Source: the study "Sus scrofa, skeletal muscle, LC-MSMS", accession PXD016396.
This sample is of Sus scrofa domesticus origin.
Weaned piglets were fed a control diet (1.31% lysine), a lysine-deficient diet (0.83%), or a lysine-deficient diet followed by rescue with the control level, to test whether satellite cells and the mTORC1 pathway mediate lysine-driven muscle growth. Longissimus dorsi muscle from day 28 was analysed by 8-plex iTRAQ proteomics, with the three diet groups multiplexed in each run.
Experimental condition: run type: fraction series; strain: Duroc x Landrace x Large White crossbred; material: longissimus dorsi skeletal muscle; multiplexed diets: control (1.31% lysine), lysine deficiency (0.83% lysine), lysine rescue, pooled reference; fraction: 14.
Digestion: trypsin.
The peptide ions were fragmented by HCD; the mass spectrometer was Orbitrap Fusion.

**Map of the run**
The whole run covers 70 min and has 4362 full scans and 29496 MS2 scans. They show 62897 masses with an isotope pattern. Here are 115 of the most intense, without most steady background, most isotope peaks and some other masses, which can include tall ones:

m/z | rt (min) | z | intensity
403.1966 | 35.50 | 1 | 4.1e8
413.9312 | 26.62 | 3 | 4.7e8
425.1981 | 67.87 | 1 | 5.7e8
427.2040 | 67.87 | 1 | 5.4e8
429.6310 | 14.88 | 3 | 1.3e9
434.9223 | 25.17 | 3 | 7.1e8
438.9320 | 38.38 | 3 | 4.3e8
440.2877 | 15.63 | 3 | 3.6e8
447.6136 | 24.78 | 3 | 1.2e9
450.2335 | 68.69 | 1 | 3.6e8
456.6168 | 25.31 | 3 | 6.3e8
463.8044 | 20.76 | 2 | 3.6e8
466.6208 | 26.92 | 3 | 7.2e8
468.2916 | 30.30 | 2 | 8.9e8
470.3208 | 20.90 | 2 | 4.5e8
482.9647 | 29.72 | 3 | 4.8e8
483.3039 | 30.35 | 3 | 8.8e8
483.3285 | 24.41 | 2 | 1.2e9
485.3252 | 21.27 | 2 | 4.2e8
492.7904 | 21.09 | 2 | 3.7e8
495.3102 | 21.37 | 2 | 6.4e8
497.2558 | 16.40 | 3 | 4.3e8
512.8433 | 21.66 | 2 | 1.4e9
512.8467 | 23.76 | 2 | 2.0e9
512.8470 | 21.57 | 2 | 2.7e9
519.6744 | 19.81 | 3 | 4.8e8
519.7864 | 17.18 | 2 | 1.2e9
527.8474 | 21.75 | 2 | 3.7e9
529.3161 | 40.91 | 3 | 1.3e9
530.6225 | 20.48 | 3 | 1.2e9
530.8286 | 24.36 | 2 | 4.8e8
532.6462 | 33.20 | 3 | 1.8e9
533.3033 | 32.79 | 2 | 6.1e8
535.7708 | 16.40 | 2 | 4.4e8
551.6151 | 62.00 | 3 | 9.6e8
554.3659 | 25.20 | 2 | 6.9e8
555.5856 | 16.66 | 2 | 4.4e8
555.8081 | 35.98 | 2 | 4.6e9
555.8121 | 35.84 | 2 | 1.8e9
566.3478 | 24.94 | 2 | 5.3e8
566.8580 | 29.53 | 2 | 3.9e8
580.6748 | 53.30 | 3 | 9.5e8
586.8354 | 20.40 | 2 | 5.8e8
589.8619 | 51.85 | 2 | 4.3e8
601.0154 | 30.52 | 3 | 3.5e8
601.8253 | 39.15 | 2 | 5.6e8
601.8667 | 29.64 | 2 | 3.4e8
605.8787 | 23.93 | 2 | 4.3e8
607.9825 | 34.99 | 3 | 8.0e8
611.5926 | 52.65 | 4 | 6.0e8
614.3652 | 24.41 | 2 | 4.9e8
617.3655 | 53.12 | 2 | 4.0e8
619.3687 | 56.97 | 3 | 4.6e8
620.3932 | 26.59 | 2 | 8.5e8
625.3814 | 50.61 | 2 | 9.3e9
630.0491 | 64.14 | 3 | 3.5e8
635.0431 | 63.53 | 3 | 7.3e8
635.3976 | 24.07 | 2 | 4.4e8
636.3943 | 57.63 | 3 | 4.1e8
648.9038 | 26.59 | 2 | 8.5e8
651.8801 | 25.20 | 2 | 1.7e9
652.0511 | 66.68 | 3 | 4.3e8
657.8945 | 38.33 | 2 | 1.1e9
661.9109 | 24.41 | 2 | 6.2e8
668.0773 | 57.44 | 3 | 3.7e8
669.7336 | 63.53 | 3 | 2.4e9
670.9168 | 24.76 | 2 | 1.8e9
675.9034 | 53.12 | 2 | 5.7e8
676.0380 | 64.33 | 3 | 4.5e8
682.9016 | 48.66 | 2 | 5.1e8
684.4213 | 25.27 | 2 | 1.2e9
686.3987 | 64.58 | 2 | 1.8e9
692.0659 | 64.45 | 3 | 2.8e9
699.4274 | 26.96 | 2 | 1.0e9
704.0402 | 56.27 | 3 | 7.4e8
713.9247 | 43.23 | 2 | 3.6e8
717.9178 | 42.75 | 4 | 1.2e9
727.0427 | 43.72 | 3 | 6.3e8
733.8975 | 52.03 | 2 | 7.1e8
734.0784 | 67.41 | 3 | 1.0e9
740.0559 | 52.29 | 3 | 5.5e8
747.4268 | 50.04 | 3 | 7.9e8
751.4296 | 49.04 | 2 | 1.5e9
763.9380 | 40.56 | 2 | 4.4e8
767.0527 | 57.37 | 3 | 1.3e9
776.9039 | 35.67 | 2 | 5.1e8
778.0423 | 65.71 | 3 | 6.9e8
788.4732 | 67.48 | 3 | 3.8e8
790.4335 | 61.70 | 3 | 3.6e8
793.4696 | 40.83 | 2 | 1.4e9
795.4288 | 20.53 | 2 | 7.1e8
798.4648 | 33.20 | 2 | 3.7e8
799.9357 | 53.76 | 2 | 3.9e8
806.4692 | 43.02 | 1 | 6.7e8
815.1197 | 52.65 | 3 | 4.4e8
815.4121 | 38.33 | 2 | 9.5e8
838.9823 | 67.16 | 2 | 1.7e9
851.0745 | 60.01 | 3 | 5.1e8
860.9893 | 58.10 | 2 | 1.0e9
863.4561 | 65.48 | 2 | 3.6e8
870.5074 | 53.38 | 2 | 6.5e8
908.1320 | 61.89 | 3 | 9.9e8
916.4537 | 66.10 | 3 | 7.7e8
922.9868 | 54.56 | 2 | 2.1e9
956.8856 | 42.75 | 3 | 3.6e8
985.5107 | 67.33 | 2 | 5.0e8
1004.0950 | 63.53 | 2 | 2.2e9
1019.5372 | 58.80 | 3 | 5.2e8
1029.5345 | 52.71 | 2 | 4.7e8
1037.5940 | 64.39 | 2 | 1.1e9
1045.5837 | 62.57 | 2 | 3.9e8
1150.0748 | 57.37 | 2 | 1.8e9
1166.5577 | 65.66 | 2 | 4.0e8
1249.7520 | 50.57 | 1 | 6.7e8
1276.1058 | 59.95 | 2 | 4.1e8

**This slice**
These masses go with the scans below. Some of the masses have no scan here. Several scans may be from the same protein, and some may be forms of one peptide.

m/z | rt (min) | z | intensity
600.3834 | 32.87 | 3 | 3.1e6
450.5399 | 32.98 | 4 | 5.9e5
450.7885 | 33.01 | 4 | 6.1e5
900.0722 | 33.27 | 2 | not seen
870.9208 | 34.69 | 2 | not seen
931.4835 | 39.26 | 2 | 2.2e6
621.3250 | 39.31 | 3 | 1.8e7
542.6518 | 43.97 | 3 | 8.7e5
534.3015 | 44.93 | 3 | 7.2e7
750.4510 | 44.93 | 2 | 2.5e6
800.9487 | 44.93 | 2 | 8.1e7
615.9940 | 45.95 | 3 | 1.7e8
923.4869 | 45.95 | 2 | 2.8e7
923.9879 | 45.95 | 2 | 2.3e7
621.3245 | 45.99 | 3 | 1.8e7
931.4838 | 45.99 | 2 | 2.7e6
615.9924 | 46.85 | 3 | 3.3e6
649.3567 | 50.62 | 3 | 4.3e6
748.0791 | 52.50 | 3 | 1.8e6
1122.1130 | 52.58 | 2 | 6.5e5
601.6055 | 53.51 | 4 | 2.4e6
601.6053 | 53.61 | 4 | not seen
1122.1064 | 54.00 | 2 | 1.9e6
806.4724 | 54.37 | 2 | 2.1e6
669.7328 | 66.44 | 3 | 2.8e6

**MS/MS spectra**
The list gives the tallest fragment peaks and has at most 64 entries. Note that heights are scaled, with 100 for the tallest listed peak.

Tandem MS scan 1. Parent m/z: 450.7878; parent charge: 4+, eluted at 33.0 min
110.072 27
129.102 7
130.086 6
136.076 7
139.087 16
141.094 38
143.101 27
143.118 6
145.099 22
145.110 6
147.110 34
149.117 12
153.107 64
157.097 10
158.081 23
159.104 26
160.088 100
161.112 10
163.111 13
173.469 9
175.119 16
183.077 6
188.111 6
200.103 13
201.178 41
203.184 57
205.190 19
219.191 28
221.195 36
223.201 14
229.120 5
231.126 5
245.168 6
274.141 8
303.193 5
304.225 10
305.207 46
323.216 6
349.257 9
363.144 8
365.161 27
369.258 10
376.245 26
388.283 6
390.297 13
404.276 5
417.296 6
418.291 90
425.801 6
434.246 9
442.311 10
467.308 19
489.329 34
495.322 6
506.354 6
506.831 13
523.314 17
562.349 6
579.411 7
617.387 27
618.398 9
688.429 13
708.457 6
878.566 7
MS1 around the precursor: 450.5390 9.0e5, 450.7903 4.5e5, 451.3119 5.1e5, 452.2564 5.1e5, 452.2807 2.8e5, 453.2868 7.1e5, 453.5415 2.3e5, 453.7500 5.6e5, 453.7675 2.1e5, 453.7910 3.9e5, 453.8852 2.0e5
Fragment assignments: 418.291 is b1+; 489.329 is b2+; 617.387 is b3+; 390.297 is a1+; 688.429 is b4+; 506.831 is y3++; 442.311 is y2++
Proposed peptide: (itraq8)-IAQAVEK(itraq8)K(itraq8) picked at isotope +1 90%
Source protein: Beta-enolase (ENO3, Q1KYT0)

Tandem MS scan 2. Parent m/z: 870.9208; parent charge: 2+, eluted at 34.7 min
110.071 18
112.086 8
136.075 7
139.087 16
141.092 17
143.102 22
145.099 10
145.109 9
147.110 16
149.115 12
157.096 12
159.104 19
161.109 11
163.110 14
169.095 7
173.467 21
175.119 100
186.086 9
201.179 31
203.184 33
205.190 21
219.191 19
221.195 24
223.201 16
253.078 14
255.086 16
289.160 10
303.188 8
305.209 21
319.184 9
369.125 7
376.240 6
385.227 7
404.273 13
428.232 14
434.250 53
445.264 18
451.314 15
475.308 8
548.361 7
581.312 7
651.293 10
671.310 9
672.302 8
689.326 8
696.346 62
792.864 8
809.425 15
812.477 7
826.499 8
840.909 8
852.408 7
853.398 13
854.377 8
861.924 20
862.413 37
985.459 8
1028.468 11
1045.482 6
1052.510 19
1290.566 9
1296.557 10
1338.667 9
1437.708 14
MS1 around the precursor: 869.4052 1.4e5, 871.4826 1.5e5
Fragment assignments: 175.119 is y1+; 696.346 is b3+; 434.250 is b1+; 862.413 is prec-NH3++; 305.209 is intact tag; 861.924 is prec-H2O++; 1052.510 is b7+; 445.264 is y3+; 809.425 is b4+; 428.232 is y3-NH3+; 1028.468 is y9-NH3+; 1296.557 is b9+; 1290.566 is y11-NH3+; 671.310 is y5-H2O+; 672.302 is y5-NH3+; 689.326 is y5+; 112.086 is imm. R-NH3; 581.312 is b2+; 1045.482 is y9+
Proposed peptide: (itraq8)-EFDIAGDEDNRR 99%
Source protein: SH3 domain binding glutamate rich protein (A0A8D1BCT0)

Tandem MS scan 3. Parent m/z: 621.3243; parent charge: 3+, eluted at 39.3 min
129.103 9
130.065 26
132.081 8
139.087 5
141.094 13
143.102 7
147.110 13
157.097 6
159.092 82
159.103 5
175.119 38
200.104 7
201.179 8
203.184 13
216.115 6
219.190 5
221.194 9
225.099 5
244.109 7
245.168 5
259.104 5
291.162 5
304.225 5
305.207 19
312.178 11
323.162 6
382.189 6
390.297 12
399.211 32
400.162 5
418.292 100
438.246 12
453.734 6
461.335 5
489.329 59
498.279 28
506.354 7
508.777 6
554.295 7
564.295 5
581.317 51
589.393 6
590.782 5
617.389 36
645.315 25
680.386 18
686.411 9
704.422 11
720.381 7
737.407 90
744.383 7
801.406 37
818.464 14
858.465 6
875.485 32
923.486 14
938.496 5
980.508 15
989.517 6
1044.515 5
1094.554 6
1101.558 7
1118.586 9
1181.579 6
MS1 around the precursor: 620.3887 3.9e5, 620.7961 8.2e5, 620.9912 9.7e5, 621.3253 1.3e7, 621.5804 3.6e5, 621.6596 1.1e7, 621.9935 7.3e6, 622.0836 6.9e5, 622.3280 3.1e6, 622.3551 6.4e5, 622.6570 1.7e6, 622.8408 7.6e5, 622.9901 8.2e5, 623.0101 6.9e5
Fragment assignments: 418.292 is b1+; 737.407 is y7-CH4SO+; 159.092 is imm. W; 489.329 is b2+; 581.317 is y5-CH4SO+; 175.119 is y1+; 801.406 is y7+; 617.389 is b3+; 875.485 is b6+; 399.211 is y3+; 498.279 is y4+; 645.315 is y5+; 680.386 is y6-CH4SO+; 980.508 is y9-CH4SO+; 818.464 is b5+; 923.486 is y8-CH4SO+; 390.297 is a1+; 312.178 is y2+; 704.422 is b4+; 129.103 is internal GV-CO; 686.411 is b4-H2O+; 1118.586 is b8+; 244.109 is internal GW; 200.104 is internal AQ; 1101.558 is b8-NH3+; 744.383 is y6+; 1094.554 is y10-CH4SO+; 382.189 is y3-NH3+; 323.162 is y5++; 216.115 is internal GW-CO; 1181.579 is y11-CH4SO+; 589.393 is a3+; 157.097 is internal GV; 858.465 is b6-NH3+; 461.335 is a2+; 1044.515 is y9+; 225.099 is internal SH; 291.162 is y5-CH4SO++; 259.104 is internal SNG
Proposed peptide: (itraq8)-LAQSNGWGVM(ox)VSHR 99%
Source protein: Beta-enolase (ENO3, Q1KYT0)

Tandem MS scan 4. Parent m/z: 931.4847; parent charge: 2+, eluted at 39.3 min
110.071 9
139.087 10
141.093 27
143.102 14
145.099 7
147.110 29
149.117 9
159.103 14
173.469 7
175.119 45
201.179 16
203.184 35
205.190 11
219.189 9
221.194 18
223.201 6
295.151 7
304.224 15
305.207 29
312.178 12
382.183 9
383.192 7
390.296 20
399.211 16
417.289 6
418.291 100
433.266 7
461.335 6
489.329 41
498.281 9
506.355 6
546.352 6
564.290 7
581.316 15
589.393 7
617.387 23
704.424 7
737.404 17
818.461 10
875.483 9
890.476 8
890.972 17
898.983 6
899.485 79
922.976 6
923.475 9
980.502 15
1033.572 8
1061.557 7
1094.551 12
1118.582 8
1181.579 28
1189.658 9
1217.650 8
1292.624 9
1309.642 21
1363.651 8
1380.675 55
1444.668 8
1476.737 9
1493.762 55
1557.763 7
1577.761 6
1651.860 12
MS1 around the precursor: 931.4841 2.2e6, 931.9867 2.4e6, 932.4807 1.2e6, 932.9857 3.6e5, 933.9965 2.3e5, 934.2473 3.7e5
The same neutral mass as scan 3, in a different charge state and at about the same time. Recurring here: that scan's b4+, b5+, b6+, b8+, y1+, y2+, y3+ and y4+.
Fragment assignments: 418.291 is b1+; 899.485 is prec-CH4SO++; 1380.675 is y13-CH4SO+; 175.119 is y1+; 489.329 is b2+; 1181.579 is y11-CH4SO+; 617.387 is b3+; 390.296 is a1+; 737.404 is y7-CH4SO+; 399.211 is y3+; 980.502 is y9-CH4SO+; 312.178 is y2+; 818.461 is b5+; 498.281 is y4+; 923.475 is y8-CH4SO+; 382.183 is y3-NH3+; 110.071 is imm. H; 1189.658 is a9+; 875.483 is b6+; 1033.572 is a7+; 1217.650 is b9+; 1118.582 is b8+; 1444.668 is y13+; 1061.557 is b7+; 589.393 is a3+; 295.151 is y2-NH3+; 704.424 is b4+; 922.976 is prec-NH3++; 461.335 is a2+
Proposed peptide: (itraq8)-LAQSNGWGVM(ox)VSHR 99%
Source protein: Beta-enolase (ENO3, Q1KYT0)

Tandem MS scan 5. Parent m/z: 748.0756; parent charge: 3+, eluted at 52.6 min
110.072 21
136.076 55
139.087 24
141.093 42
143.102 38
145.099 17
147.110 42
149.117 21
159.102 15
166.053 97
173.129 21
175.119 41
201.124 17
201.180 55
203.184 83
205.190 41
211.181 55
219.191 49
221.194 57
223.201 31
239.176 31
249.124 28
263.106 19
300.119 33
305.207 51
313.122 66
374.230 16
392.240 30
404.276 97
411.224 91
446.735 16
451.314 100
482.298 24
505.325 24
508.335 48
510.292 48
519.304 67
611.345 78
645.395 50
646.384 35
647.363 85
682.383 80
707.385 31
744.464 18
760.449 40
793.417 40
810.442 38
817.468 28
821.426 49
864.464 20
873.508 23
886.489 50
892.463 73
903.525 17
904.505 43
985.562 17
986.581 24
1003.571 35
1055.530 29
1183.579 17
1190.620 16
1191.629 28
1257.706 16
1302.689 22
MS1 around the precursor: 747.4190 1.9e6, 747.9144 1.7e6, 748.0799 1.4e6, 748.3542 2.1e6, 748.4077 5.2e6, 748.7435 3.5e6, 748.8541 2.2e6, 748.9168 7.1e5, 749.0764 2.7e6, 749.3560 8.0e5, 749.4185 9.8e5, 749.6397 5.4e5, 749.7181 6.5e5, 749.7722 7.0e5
Fragment assignments: 451.314 is y1+; 404.276 is b1+; 682.383 is y3+; 611.345 is y2+; 886.489 is b6-NH3+; 793.417 is y4-NH3+; 810.442 is y4+; 646.384 is b3+; 1302.689 is b10-NH3+; 903.525 is b6+; 985.562 is b7-NH3+
Proposed peptide: (itraq8)-VNQIGSVTESIQAC(cam)K(itraq8) 60%; alternatively (itraq8)-VNQIGSVTESLQAC(cam)K(itraq8) 40%
Source protein: Beta-enolase (ENO3, Q1KYT0)

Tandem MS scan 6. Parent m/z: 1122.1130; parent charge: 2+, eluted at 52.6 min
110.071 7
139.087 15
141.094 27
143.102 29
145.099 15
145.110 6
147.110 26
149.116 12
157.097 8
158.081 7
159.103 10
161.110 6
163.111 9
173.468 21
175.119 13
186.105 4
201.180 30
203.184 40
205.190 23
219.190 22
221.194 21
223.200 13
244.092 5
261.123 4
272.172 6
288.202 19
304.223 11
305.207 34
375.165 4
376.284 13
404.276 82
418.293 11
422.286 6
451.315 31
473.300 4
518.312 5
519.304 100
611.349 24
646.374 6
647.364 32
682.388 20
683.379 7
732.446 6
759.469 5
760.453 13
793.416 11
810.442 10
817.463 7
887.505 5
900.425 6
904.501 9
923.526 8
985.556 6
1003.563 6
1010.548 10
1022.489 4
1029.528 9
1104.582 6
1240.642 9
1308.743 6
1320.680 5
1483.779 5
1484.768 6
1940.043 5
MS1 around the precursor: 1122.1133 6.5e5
Fragment assignments: 519.304 is b2+; 404.276 is b1+; 647.364 is b3+; 451.315 is y1+; 611.349 is y2+; 682.388 is y3+; 760.453 is b4+; 376.284 is a1+; 793.416 is y4-NH3+; 1010.548 is y6+; 810.442 is y4+; 904.501 is b6+; 1240.642 is y8+; 923.526 is y5+; 817.463 is b5+; 1003.563 is b7+; 985.556 is b7-H2O+; 1320.680 is b10+; 1483.779 is y11+; 244.092 is internal N(deam)Q
Proposed peptide: (itraq8)-VN(deam)QIGSVTESIQAC(cam)K(itraq8) 50%; alternatively (itraq8)-VN(deam)QIGSVTESLQAC(cam)K(itraq8) 50%
Source protein: Beta-enolase (ENO3, Q1KYT0)

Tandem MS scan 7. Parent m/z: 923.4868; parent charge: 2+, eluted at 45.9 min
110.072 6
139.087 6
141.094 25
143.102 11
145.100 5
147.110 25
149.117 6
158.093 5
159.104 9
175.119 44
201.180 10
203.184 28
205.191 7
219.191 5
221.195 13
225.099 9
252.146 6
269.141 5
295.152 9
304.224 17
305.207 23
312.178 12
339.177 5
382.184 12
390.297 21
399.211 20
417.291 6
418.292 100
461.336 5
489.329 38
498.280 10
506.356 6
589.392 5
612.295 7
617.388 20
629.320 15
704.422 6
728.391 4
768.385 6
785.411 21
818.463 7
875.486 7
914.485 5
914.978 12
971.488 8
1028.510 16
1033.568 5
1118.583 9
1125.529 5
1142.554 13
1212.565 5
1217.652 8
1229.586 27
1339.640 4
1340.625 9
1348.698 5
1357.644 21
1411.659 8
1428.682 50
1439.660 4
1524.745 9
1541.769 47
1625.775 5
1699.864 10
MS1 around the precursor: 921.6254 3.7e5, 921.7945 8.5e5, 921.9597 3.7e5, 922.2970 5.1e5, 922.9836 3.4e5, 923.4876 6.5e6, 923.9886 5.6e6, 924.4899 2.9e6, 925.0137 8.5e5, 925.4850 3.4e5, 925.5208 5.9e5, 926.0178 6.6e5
Against scan 3, this peptide measures about 15.99 Da lighter. Shared peaks include that scan's b4+, b5+, b6+, b8+, y1+, y2+, y3+ and y4+. Moved by the same mass: that scan's y5+ to 629.320, y6+ to 728.391, y7+ to 785.411, y9+ to 1028.510.
Fragment assignments: 418.292 is b1+; 1428.682 is y13+; 175.119 is y1+; 489.329 is b2+; 1229.586 is y11+; 785.411 is y7+; 1357.644 is y12+; 390.297 is a1+; 617.388 is b3+; 399.211 is y3+; 1028.510 is y9+; 629.320 is y5+; 1142.554 is y10+; 914.978 is prec-NH3++; 312.178 is y2+; 382.184 is y3-NH3+; 498.280 is y4+; 1340.625 is y12-NH3+; 225.099 is internal SH; 295.152 is y2-NH3+; 1118.583 is b8+; 1411.659 is y13-NH3+; 1217.652 is b9+; 971.488 is y8+; 818.463 is b5+; 875.486 is b6+; 612.295 is y5-NH3+; 110.072 is imm. H; 704.422 is b4+; 768.385 is y7-NH3+; 461.336 is a2+; 1125.529 is y10-NH3+; 589.392 is a3+; 158.093 is y1-NH3+; 1348.698 is b10+; 1212.565 is y11-NH3+; 914.485 is prec-H2O++; 1339.640 is y12-H2O+; 728.391 is y6+
Proposed peptide: (itraq8)-LAQSNGWGVMVSHR 99%
Source protein: Beta-enolase (ENO3, Q1KYT0)

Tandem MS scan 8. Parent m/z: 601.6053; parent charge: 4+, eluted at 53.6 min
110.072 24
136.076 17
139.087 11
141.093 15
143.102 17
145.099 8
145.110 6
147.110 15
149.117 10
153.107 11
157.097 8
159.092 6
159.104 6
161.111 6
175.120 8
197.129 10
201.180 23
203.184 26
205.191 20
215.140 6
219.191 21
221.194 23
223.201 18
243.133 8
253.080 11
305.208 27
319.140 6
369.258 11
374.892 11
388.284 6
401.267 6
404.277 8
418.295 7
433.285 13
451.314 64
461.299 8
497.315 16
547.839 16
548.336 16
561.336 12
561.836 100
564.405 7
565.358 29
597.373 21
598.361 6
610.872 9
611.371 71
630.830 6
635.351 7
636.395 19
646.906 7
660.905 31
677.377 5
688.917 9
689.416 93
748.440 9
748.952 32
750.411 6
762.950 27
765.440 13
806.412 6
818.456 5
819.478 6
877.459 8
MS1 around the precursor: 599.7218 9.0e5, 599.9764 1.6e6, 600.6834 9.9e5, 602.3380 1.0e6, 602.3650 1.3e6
Fragment assignments: 561.836 is b4++; 689.416 is b7++; 611.371 is b5++; 451.314 is y1+; 660.905 is b6++; 565.358 is y2+; 762.950 is b8++; 636.395 is y3+; 548.336 is y2-NH3+; 497.315 is b3++; 433.285 is b2++; 765.440 is y4+; 369.258 is b1++; 243.133 is internal LE; 157.097 is internal VG; 215.140 is internal LE-CO
Proposed peptide: (itraq8)-K(itraq8)QQEVVGFLEANK(itraq8) picked at isotope +1 99%
Source protein: SH3 domain binding glutamate rich protein (A0A8D1BCT0)

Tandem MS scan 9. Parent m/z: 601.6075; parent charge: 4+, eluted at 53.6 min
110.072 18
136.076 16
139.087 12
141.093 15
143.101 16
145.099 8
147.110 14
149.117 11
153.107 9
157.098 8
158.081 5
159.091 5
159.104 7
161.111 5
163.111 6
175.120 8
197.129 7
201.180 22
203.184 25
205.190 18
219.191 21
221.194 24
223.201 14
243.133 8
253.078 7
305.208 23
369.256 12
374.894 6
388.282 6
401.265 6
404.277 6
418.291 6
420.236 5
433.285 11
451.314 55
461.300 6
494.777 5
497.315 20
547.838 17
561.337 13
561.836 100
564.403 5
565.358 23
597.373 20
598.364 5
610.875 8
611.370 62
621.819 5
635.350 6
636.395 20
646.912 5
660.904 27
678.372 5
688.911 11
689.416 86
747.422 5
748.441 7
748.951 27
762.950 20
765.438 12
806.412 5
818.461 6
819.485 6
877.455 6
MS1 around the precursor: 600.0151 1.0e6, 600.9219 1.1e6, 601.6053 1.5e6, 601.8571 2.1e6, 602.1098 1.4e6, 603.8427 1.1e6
Fragment assignments: 561.836 is b4++; 689.416 is b7++; 611.370 is b5++; 451.314 is y1+; 660.904 is b6++; 565.358 is y2+; 305.208 is intact tag; 497.315 is b3++; 636.395 is y3+; 762.950 is b8++; 765.438 is y4+; 369.256 is b1++; 433.285 is b2++; 243.133 is internal LE; 157.098 is internal VG; 819.485 is b9++; 747.422 is y4-H2O+
Proposed peptide: (itraq8)-K(itraq8)QQEVVGFLEANK(itraq8) picked at isotope +1 99%
Source protein: SH3 domain binding glutamate rich protein (A0A8D1BCT0)

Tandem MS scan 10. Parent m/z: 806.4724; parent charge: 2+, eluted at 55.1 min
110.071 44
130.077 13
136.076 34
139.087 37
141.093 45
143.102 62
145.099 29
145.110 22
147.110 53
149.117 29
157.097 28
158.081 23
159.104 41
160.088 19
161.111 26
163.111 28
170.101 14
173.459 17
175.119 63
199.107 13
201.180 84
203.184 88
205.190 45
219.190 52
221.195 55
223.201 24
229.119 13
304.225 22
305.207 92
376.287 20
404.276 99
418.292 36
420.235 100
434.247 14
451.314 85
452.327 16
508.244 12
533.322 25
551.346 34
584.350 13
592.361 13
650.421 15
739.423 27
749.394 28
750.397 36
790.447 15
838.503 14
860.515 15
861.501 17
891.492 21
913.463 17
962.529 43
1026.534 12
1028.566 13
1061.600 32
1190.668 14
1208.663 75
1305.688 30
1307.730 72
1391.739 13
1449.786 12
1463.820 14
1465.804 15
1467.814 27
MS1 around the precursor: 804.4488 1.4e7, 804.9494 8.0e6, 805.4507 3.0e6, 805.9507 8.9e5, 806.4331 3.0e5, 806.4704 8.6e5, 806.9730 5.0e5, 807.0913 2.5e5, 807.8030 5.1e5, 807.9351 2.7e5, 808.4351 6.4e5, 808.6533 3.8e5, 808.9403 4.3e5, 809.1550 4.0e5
Fragment assignments: 404.276 is b1+; 1208.663 is y12+; 175.119 is y1+; 962.529 is y10+; 551.346 is b2+; 1061.600 is y11+; 891.492 is y9+; 376.287 is a1+; 790.447 is y8+; 650.421 is b3+; 1190.668 is y12-H2O+
Proposed peptide: (itraq8)-VFVATSSGSIAIR 99%
Source protein: SH3 domain binding glutamate rich protein (A0A8D1BCT0)

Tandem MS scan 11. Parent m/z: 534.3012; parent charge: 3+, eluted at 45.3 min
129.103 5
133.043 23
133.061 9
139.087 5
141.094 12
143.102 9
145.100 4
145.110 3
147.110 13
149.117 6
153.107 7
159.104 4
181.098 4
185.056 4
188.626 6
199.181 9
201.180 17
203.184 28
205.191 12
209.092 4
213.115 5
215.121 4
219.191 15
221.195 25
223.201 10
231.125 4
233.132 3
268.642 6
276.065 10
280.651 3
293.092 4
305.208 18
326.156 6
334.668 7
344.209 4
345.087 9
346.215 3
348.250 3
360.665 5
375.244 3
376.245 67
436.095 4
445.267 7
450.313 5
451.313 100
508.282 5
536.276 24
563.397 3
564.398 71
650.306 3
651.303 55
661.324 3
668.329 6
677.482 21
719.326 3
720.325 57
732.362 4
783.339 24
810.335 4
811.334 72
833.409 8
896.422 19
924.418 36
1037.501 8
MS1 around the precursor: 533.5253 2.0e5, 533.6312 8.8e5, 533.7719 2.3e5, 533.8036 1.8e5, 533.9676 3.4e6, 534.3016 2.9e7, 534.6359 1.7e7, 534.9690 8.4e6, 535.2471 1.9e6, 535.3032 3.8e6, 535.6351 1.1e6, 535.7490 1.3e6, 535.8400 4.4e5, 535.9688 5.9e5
Fragment assignments: 451.313 is y1+; 811.334 is b4+; 564.398 is y2+; 376.245 is b1+; 651.303 is b3+; 924.418 is b5+; 783.339 is a4+; 536.276 is b2+; 133.043 is imm. C(cam); 677.482 is y3+; 896.422 is a5+; 276.065 is internal C(cam)N(deam); 1037.501 is b6+; 508.282 is a2+; 436.095 is internal C(cam)N(deam)C(cam); 348.250 is a1+
Proposed peptide: (itraq8)-AC(cam)N(deam)C(cam)LLLK(itraq8) 99%
Source protein: Beta-enolase (ENO3, Q1KYT0)

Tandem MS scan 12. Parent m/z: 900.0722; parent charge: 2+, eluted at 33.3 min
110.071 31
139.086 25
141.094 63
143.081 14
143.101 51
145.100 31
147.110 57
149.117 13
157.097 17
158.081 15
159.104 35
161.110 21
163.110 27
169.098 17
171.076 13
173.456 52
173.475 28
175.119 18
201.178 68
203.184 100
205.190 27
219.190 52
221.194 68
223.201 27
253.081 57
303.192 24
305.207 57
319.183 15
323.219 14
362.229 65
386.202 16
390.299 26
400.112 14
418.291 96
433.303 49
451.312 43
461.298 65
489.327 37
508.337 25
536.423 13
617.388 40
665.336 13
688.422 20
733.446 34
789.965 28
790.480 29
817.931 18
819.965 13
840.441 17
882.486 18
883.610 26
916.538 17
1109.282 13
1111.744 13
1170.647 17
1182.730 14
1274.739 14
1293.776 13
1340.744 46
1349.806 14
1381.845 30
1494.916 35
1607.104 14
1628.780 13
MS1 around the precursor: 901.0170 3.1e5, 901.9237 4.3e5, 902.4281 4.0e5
Fragment assignments: 418.291 is b1+; 305.207 is intact tag; 433.303 is y1-H2O+; 451.312 is y1+; 617.388 is b3+; 489.327 is b2+; 1381.845 is y7+; 883.610 is y2+; 390.299 is a1+; 688.422 is b4+; 916.538 is b6+; 1293.776 is y6-NH3+
Proposed peptide: (itraq8)-IAQAVEK(itraq8)K(itraq8) 98%
Source protein: Beta-enolase (ENO3, Q1KYT0)

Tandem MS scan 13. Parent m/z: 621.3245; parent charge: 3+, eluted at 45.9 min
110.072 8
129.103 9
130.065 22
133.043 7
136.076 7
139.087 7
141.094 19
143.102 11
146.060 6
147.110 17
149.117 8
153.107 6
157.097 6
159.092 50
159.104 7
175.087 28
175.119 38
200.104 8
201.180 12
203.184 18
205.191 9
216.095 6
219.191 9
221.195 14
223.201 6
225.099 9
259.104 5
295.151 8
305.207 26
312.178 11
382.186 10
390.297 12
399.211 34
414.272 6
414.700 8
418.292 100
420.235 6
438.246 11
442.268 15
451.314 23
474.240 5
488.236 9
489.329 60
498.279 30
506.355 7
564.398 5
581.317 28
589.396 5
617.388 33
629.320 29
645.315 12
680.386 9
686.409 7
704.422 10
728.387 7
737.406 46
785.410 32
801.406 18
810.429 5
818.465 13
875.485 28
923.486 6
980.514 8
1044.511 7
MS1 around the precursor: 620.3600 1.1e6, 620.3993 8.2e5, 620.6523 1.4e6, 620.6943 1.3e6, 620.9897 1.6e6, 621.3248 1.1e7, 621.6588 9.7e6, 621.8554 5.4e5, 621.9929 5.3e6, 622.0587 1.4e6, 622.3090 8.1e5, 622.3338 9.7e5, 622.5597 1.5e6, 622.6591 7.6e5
The same precursor as scan 3, but 7 min later. Shared peaks include scan 3's b6+, y1+, y2+, y3+, y4+, y5+, y7+ and y9+.
Fragment assignments: 418.292 is b1+; 489.329 is b2+; 159.092 is imm. W; 737.406 is y7-CH4SO+; 175.119 is y1+; 399.211 is y3+; 617.388 is b3+; 498.279 is y4+; 581.317 is y5-CH4SO+; 875.485 is b6+; 801.406 is y7+; 818.465 is b5+; 645.315 is y5+; 390.297 is a1+; 312.178 is y2+; 704.422 is b4+; 382.186 is y3-NH3+; 129.103 is internal GV-CO; 225.099 is internal SH; 680.386 is y6-CH4SO+; 295.151 is y2-NH3+; 110.072 is imm. H; 980.514 is y9-CH4SO+; 200.104 is internal AQ; 686.409 is b4-H2O+; 1044.511 is y9+; 157.097 is internal GV; 923.486 is y8-CH4SO+; 589.396 is a3+; 259.104 is internal SNG
Proposed peptide: (itraq8)-LAQSNGWGVM(ox)VSHR 75%; alternatively (itraq8)-LAQSNGW(ox)GVMVSHR 20%
Source protein: Beta-enolase (ENO3, Q1KYT0)

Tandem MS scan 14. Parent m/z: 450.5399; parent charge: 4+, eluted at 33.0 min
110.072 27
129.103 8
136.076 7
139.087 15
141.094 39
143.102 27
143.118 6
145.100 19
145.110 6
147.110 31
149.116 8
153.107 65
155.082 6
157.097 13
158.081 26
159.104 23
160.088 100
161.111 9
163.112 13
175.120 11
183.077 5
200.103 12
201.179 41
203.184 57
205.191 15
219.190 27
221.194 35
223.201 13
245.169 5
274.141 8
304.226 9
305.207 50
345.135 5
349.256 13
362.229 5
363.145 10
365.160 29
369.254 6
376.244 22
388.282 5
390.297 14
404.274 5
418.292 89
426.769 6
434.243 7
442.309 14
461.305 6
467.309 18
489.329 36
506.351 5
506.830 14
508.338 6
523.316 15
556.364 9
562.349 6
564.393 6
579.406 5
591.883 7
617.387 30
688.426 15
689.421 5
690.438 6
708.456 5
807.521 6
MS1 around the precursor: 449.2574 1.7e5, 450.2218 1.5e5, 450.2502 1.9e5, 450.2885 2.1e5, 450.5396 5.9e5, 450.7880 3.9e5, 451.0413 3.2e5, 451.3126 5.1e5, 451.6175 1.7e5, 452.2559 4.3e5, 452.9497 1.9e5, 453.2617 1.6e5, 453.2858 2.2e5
Same neutral mass as scan 12, in a different charge state and at about the same time. Shared peaks include scan 12's b1+, b2+, b3+ and b4+.
Fragment assignments: 418.292 is b1+; 305.207 is intact tag; 489.329 is b2+; 617.387 is b3+; 688.426 is b4+; 442.309 is y2++; 506.830 is y3++; 390.297 is a1+; 556.364 is y4++; 591.883 is y5++
Proposed peptide: (itraq8)-IAQAVEK(itraq8)K(itraq8) 99%
Source protein: Beta-enolase (ENO3, Q1KYT0)

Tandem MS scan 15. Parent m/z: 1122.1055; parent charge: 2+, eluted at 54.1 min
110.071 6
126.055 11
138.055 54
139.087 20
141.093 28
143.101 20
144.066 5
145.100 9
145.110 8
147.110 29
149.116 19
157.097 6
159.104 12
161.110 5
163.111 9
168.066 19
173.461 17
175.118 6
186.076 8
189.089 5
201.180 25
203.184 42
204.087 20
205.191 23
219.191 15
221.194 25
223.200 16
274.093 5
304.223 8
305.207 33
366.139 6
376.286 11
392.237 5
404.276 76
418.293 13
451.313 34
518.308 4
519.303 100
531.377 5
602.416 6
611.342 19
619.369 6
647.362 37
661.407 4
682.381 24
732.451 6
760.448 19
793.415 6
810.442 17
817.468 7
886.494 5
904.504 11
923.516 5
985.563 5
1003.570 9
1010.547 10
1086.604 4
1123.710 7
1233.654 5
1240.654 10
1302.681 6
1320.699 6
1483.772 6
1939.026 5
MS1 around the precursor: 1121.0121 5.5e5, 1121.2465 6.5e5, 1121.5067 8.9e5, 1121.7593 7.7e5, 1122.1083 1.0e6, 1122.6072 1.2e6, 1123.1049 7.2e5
Fragment assignments: 519.303 is b2+; 404.276 is b1+; 647.362 is b3+; 451.313 is y1+; 682.381 is y3+; 611.342 is y2+; 760.448 is b4+; 810.442 is y4+; 376.286 is a1+; 904.504 is b6+; 1240.654 is y8+; 1010.547 is y6+; 1003.570 is b7+; 817.468 is b5+; 1483.772 is y11+; 1320.699 is b10+; 619.369 is a3+; 732.451 is a4+; 1302.681 is b10-H2O+; 793.415 is y4-NH3+; 923.516 is y5+; 1233.654 is b9+; 985.563 is b7-H2O+; 886.494 is b6-H2O+; 1086.604 is b8-H2O+
Proposed peptide: (itraq8)-VN(deam)QIGSVTESIQAC(cam)K(itraq8) 50%; alternatively (itraq8)-VN(deam)QIGSVTESLQAC(cam)K(itraq8) 50%
Source protein: Beta-enolase (ENO3, Q1KYT0)

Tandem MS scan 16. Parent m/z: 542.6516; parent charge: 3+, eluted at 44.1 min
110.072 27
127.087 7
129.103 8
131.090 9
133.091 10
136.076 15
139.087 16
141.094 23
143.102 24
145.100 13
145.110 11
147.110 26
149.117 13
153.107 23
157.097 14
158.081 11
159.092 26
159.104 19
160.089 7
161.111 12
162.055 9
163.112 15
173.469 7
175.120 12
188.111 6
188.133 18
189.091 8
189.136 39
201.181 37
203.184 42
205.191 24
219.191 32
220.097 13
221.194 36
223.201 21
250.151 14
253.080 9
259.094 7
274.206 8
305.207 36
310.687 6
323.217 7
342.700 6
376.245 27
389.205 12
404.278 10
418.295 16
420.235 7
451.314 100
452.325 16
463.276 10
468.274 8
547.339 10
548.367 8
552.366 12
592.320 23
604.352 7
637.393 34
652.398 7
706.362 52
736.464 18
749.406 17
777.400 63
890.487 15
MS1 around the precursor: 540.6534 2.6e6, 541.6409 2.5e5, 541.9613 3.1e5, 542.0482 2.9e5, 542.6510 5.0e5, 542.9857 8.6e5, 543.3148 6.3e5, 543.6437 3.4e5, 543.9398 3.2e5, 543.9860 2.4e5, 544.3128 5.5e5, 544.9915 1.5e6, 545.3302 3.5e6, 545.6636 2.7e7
Fragment assignments: 451.314 is y1+; 777.400 is b5+; 706.362 is b4+; 637.393 is y2+; 376.245 is b1+; 159.092 is imm. W; 592.320 is b3+; 736.464 is y3+; 749.406 is a5+; 890.487 is b6+; 463.276 is b2+; 310.687 is y2-NH3++
Proposed peptide: (itraq8)-ASENAIVWK(itraq8) 99%
Source protein: AP-2 complex subunit mu (AP2M1, A0A0B8RTX5)

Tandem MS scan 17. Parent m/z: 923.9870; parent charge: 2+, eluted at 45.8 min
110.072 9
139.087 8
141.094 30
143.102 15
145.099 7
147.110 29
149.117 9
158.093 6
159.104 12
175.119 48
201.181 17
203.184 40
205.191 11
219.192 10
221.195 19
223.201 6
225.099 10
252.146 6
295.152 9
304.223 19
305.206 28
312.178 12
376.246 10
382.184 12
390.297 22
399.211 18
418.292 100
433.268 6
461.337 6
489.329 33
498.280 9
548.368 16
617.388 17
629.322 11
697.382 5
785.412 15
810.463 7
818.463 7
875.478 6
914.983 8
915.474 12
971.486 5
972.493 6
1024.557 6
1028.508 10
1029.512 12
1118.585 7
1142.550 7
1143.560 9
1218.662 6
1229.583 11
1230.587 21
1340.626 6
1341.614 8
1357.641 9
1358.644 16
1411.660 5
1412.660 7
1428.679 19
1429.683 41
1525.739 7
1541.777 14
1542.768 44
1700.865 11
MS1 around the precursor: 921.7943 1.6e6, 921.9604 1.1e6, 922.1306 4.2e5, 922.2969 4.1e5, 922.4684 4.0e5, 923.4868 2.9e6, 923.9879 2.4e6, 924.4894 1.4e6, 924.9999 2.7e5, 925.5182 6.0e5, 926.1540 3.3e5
Fragment assignments: 418.292 is b1+; 175.119 is y1+; 1429.683 is y13+ isotope; 489.329 is b2+; 390.297 is a1+; 1230.587 is y11+ isotope; 1428.679 is y13+; 399.211 is y3+; 617.388 is b3+; 1358.644 is y12+ isotope; 785.412 is y7+; 382.184 is y3-NH3+; 312.178 is y2+; 1029.512 is y9+ isotope; 629.322 is y5+; 1229.583 is y11+; 225.099 is internal SH; 1028.508 is y9+; 1143.560 is y10+ isotope; 110.072 is imm. H; 295.152 is y2-NH3+; 498.280 is y4+; 1357.641 is y12+; 914.983 is prec-NH3++; 1412.660 is y13-NH3+ isotope; 1142.550 is y10+; 1118.585 is b8+; 818.463 is b5+; 158.093 is y1-NH3+; 461.337 is a2+; 972.493 is y8+ isotope; 875.478 is b6+; 1340.626 is y12-NH3+; 971.486 is y8+; 1411.660 is y13-NH3+
Proposed peptide: (itraq8)-LAQSNGWGVMVSHR picked at isotope +1 99%
Source protein: Beta-enolase (ENO3, Q1KYT0)

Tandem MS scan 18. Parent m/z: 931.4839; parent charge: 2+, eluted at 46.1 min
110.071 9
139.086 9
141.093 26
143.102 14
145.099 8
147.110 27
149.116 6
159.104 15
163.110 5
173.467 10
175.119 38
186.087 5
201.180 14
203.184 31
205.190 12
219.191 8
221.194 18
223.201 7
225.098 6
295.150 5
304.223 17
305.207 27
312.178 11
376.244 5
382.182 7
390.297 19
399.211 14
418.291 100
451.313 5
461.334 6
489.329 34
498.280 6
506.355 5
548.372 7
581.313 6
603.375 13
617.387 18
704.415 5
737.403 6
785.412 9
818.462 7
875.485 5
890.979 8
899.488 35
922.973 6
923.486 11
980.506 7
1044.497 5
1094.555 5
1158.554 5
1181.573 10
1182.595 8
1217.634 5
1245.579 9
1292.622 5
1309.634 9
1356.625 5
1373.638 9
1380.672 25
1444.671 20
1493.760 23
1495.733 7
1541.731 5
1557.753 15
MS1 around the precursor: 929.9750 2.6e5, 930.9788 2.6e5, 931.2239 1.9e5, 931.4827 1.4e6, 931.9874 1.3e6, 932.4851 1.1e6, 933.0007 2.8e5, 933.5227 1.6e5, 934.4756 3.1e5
The same precursor as scan 4, but 7 min later. The peaks in common include scan 4's b5+, b6+, b9+, y1+, y2+, y3+, y4+ and y13+.
Fragment assignments: 418.291 is b1+; 175.119 is y1+; 899.488 is prec-CH4SO++; 489.329 is b2+; 1380.672 is y13-CH4SO+; 1444.671 is y13+; 390.297 is a1+; 617.387 is b3+; 399.211 is y3+; 923.486 is y8-CH4SO+; 312.178 is y2+; 1181.573 is y11-CH4SO+; 110.071 is imm. H; 1309.634 is y12-CH4SO+; 1373.638 is y12+; 1245.579 is y11+; 980.506 is y9-CH4SO+; 818.462 is b5+; 382.182 is y3-NH3+; 498.280 is y4+; 225.098 is internal SH; 581.313 is y5-CH4SO+; 737.403 is y7-CH4SO+; 922.973 is prec-NH3++; 461.334 is a2+; 1158.554 is y10+; 1044.497 is y9+; 295.150 is y2-NH3+; 875.485 is b6+; 704.415 is b4+; 1217.634 is b9+; 1356.625 is y12-NH3+
Proposed peptide: (itraq8)-LAQSNGWGVM(ox)VSHR 95%
Source protein: Beta-enolase (ENO3, Q1KYT0)

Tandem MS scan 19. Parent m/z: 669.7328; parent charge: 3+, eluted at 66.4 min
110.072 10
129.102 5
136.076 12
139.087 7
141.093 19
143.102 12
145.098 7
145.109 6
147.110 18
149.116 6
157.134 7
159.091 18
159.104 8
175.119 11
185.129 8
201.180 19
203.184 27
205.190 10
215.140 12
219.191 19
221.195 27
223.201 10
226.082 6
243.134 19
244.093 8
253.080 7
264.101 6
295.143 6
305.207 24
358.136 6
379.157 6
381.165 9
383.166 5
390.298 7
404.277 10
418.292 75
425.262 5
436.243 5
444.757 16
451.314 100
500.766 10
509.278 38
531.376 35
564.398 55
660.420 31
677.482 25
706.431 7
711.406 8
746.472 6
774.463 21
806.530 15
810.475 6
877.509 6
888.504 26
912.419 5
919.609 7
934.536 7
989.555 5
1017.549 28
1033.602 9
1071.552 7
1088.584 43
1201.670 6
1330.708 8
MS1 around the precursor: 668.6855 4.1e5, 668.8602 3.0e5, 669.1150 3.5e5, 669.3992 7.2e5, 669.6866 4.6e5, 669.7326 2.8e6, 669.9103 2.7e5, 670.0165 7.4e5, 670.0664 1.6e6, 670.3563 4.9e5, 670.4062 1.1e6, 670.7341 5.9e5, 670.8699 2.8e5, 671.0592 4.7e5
Fragment assignments: 451.314 is y1+; 418.292 is b1+; 564.398 is y2+; 1088.584 is b7+; 531.376 is b2+; 660.420 is b3+; 1017.549 is b6+; 888.504 is b5+; 677.482 is y3+; 774.463 is b4+; 243.134 is internal LE; 806.530 is y4+; 185.129 is internal AL; 1330.708 is b9+; 244.093 is internal EN; 390.298 is a1+; 157.134 is internal AL-CO; 919.609 is y5+; 1071.552 is b7-NH3+; 746.472 is a4+; 226.082 is internal EN-H2O; 358.136 is internal ENN; 1201.670 is b8+; 989.555 is a6+
Proposed peptide: (itraq8)-ILENNEALELLK(itraq8) 99%
Source protein: Beta-enolase (ENO3, Q1KYT0)

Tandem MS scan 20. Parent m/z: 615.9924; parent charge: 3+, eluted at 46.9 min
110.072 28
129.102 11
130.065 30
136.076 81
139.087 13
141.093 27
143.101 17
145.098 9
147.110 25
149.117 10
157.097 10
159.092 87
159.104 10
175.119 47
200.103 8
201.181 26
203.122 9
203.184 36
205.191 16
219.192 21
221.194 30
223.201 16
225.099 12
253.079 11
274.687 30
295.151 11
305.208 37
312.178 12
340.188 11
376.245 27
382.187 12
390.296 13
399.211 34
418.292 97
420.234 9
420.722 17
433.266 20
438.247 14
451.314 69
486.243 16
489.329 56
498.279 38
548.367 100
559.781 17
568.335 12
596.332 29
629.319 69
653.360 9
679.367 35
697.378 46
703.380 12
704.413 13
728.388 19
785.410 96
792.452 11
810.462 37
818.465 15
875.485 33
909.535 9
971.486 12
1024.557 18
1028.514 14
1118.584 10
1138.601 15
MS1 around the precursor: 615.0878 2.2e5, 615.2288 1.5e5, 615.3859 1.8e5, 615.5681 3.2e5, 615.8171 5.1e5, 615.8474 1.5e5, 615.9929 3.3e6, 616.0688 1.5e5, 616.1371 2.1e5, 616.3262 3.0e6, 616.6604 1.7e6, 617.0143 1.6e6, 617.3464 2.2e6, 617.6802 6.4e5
Same neutral mass as scan 7, at another charge. The peaks in common include that scan's y2+, y3+, y4+, y5+, y6+, y7+, y8+ and y9+.
Fragment assignments: 418.292 is b1+; 785.410 is y7+; 159.092 is imm. W; 629.319 is y5+; 489.329 is b2+; 175.119 is y1+; 498.279 is y4+; 399.211 is y3+; 875.485 is b6+; 110.072 is imm. H; 728.388 is y6+; 486.243 is y8++; 818.465 is b5+; 1028.514 is y9+; 390.296 is a1+; 704.413 is b4+; 971.486 is y8+; 225.099 is internal SH; 382.187 is y3-NH3+; 312.178 is y2+; 295.151 is y2-NH3+; 129.102 is internal GV-CO; 1118.584 is b8+; 157.097 is internal GV; 200.103 is internal AQ
Proposed peptide: (itraq8)-LAQSNGWGVMVSHR 99%
Source protein: Beta-enolase (ENO3, Q1KYT0)

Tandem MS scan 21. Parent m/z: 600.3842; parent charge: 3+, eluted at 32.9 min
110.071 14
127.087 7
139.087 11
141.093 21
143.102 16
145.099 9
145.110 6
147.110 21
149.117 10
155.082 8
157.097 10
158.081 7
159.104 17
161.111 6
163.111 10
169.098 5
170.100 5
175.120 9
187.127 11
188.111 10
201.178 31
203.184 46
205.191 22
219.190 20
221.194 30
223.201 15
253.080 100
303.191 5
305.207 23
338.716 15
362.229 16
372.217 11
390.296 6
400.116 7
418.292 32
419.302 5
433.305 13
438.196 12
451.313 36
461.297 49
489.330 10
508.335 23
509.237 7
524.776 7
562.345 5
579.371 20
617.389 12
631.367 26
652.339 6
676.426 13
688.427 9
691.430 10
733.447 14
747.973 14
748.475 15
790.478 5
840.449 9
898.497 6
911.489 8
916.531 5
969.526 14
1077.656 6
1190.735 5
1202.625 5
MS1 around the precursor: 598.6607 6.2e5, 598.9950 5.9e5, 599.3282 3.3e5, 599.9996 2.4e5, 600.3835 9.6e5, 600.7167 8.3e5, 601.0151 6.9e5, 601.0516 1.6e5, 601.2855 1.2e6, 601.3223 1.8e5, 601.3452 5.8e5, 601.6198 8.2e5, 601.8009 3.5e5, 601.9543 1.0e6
The same neutral mass as scan 14, in a different charge state and at about the same time. Shared peaks include scan 14's b1+, b2+, b3+ and b4+.
Fragment assignments: 451.313 is y1+; 418.292 is b1+; 433.305 is y1-H2O+; 617.389 is b3+; 489.330 is b2+; 691.430 is y7++; 688.427 is b4+; 390.296 is a1+; 916.531 is b6+
Proposed peptide: (itraq8)-IAQAVEK(itraq8)K(itraq8) 90%
Source protein: Beta-enolase (ENO3, Q1KYT0)

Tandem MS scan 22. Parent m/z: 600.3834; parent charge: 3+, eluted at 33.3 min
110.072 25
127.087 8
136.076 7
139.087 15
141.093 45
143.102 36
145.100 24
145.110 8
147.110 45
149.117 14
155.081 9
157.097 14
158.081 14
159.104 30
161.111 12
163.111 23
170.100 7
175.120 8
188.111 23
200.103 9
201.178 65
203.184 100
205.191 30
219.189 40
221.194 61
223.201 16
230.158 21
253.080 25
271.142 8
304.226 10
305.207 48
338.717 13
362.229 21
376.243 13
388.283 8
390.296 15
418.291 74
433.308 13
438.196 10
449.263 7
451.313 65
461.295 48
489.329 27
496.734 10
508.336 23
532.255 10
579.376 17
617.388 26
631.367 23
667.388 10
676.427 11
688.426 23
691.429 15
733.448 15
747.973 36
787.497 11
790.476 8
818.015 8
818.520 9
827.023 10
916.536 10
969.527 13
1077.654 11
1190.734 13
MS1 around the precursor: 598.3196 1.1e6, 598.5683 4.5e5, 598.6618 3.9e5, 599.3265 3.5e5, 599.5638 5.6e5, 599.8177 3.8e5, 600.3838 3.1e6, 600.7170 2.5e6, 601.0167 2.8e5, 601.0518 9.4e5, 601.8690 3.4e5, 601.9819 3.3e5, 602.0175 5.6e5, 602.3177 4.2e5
Same neutral mass as scan 12, in a different charge state and at about the same time. The peaks in common include that scan's b1+, b2+, b3+, b4+, b6+ and y1+.
Fragment assignments: 418.291 is b1+; 451.313 is y1+; 489.329 is b2+; 617.388 is b3+; 688.426 is b4+; 390.296 is a1+; 691.429 is y7++; 787.497 is b5+; 916.536 is b6+
Proposed peptide: (itraq8)-IAQAVEK(itraq8)K(itraq8) 99%
Source protein: Beta-enolase (ENO3, Q1KYT0)

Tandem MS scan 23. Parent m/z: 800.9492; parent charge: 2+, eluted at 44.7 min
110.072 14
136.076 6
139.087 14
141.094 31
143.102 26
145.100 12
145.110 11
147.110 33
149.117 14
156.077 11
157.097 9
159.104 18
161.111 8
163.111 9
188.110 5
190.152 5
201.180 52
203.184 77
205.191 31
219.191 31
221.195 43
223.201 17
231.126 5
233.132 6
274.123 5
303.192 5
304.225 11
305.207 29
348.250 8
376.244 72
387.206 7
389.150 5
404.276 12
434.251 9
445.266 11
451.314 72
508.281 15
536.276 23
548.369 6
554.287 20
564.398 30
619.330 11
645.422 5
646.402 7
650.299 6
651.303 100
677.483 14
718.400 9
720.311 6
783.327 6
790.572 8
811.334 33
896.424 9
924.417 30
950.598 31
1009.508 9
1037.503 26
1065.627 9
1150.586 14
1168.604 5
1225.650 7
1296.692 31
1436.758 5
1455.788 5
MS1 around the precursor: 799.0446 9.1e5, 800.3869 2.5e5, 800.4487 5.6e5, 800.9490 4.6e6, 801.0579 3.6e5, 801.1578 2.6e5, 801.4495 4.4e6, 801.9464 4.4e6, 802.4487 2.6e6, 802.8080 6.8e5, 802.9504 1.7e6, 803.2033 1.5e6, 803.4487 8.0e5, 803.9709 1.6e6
The same neutral mass as scan 11, in a different charge state. Recurring here: that scan's b2+, b3+, b4+, b5+, b6+, y1+, y2+ and y3+.
Fragment assignments: 651.303 is b3+; 451.314 is y1+; 376.244 is b1+; 811.334 is b4+; 950.598 is y5+; 564.398 is y2+; 924.417 is b5+; 1037.503 is b6+; 536.276 is b2+; 508.281 is a2+; 677.483 is y3+; 1150.586 is b7+; 896.424 is a5+; 1065.627 is y6+; 1009.508 is a6+; 348.250 is a1+; 790.572 is y4+; 387.206 is internal C(cam)LL; 1225.650 is y7+; 389.150 is internal N(deam)C(cam)L; 274.123 is internal C(cam)L
Proposed peptide: (itraq8)-AC(cam)N(deam)C(cam)LLLK(itraq8) 99%
Source protein: Beta-enolase (ENO3, Q1KYT0)

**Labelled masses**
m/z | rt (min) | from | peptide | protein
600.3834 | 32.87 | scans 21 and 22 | (itraq8)-IAQAVEK(itraq8)K(itraq8) | ENO3
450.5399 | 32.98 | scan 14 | (itraq8)-IAQAVEK(itraq8)K(itraq8) | ENO3
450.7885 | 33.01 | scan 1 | (itraq8)-IAQAVEK(itraq8)K(itraq8) picked at isotope +1 | ENO3
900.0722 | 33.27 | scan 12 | (itraq8)-IAQAVEK(itraq8)K(itraq8) | ENO3
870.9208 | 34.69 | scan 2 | (itraq8)-EFDIAGDEDNRR | SH3 domain binding glutamate rich protein (A0A8D1BCT0)
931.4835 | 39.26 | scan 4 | (itraq8)-LAQSNGWGVM(ox)VSHR | ENO3
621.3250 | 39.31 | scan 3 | (itraq8)-LAQSNGWGVM(ox)VSHR | ENO3
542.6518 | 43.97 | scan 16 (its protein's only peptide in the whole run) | (itraq8)-ASENAIVWK(itraq8) | AP2M1 (rests on one peptide)
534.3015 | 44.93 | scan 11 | (itraq8)-AC(cam)N(deam)C(cam)LLLK(itraq8) | ENO3
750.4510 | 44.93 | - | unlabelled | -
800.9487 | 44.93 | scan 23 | (itraq8)-AC(cam)N(deam)C(cam)LLLK(itraq8) | ENO3
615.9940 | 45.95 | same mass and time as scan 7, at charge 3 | (itraq8)-LAQSNGWGVMVSHR | ENO3
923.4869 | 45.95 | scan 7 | (itraq8)-LAQSNGWGVMVSHR | ENO3
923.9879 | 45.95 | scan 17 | (itraq8)-LAQSNGWGVMVSHR picked at isotope +1 | ENO3
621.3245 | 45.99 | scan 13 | (itraq8)-LAQSNGWGVM(ox)VSHR (site uncertain) | ENO3
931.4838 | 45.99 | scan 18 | (itraq8)-LAQSNGWGVM(ox)VSHR | ENO3
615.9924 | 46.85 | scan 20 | (itraq8)-LAQSNGWGVMVSHR | ENO3
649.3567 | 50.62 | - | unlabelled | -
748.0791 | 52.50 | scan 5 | (itraq8)-VNQIGSVTESIQAC(cam)K(itraq8) (I or L uncertain) | ENO3
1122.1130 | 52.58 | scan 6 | (itraq8)-VN(deam)QIGSVTESIQAC(cam)K(itraq8) (I or L uncertain) | ENO3
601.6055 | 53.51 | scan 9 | (itraq8)-K(itraq8)QQEVVGFLEANK(itraq8) picked at isotope +1 | SH3 domain binding glutamate rich protein (A0A8D1BCT0)
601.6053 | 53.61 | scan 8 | (itraq8)-K(itraq8)QQEVVGFLEANK(itraq8) picked at isotope +1 | SH3 domain binding glutamate rich protein (A0A8D1BCT0)
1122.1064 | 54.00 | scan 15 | (itraq8)-VN(deam)QIGSVTESIQAC(cam)K(itraq8) (I or L uncertain) | ENO3
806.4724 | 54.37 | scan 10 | (itraq8)-VFVATSSGSIAIR | SH3 domain binding glutamate rich protein (A0A8D1BCT0)
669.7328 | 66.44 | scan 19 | (itraq8)-ILENNEALELLK(itraq8) | ENO3

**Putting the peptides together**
- Scans 1, 3, 4, 5, 6, 7, 11, 12, 13, 14, 15, 17, 18, 19, 20, 21, 22 and 23: 5 peptides of Beta-enolase (ENO3, Q1KYT0). These scans cover residues 217-228 and 328-372 of its 434 residues.
- Scans 2, 8, 9 and 10: 3 peptides of SH3 domain binding glutamate rich protein (A0A8D1BCT0). These scans cover residues 5-17, 19-31 and 36-47 of its 297 residues.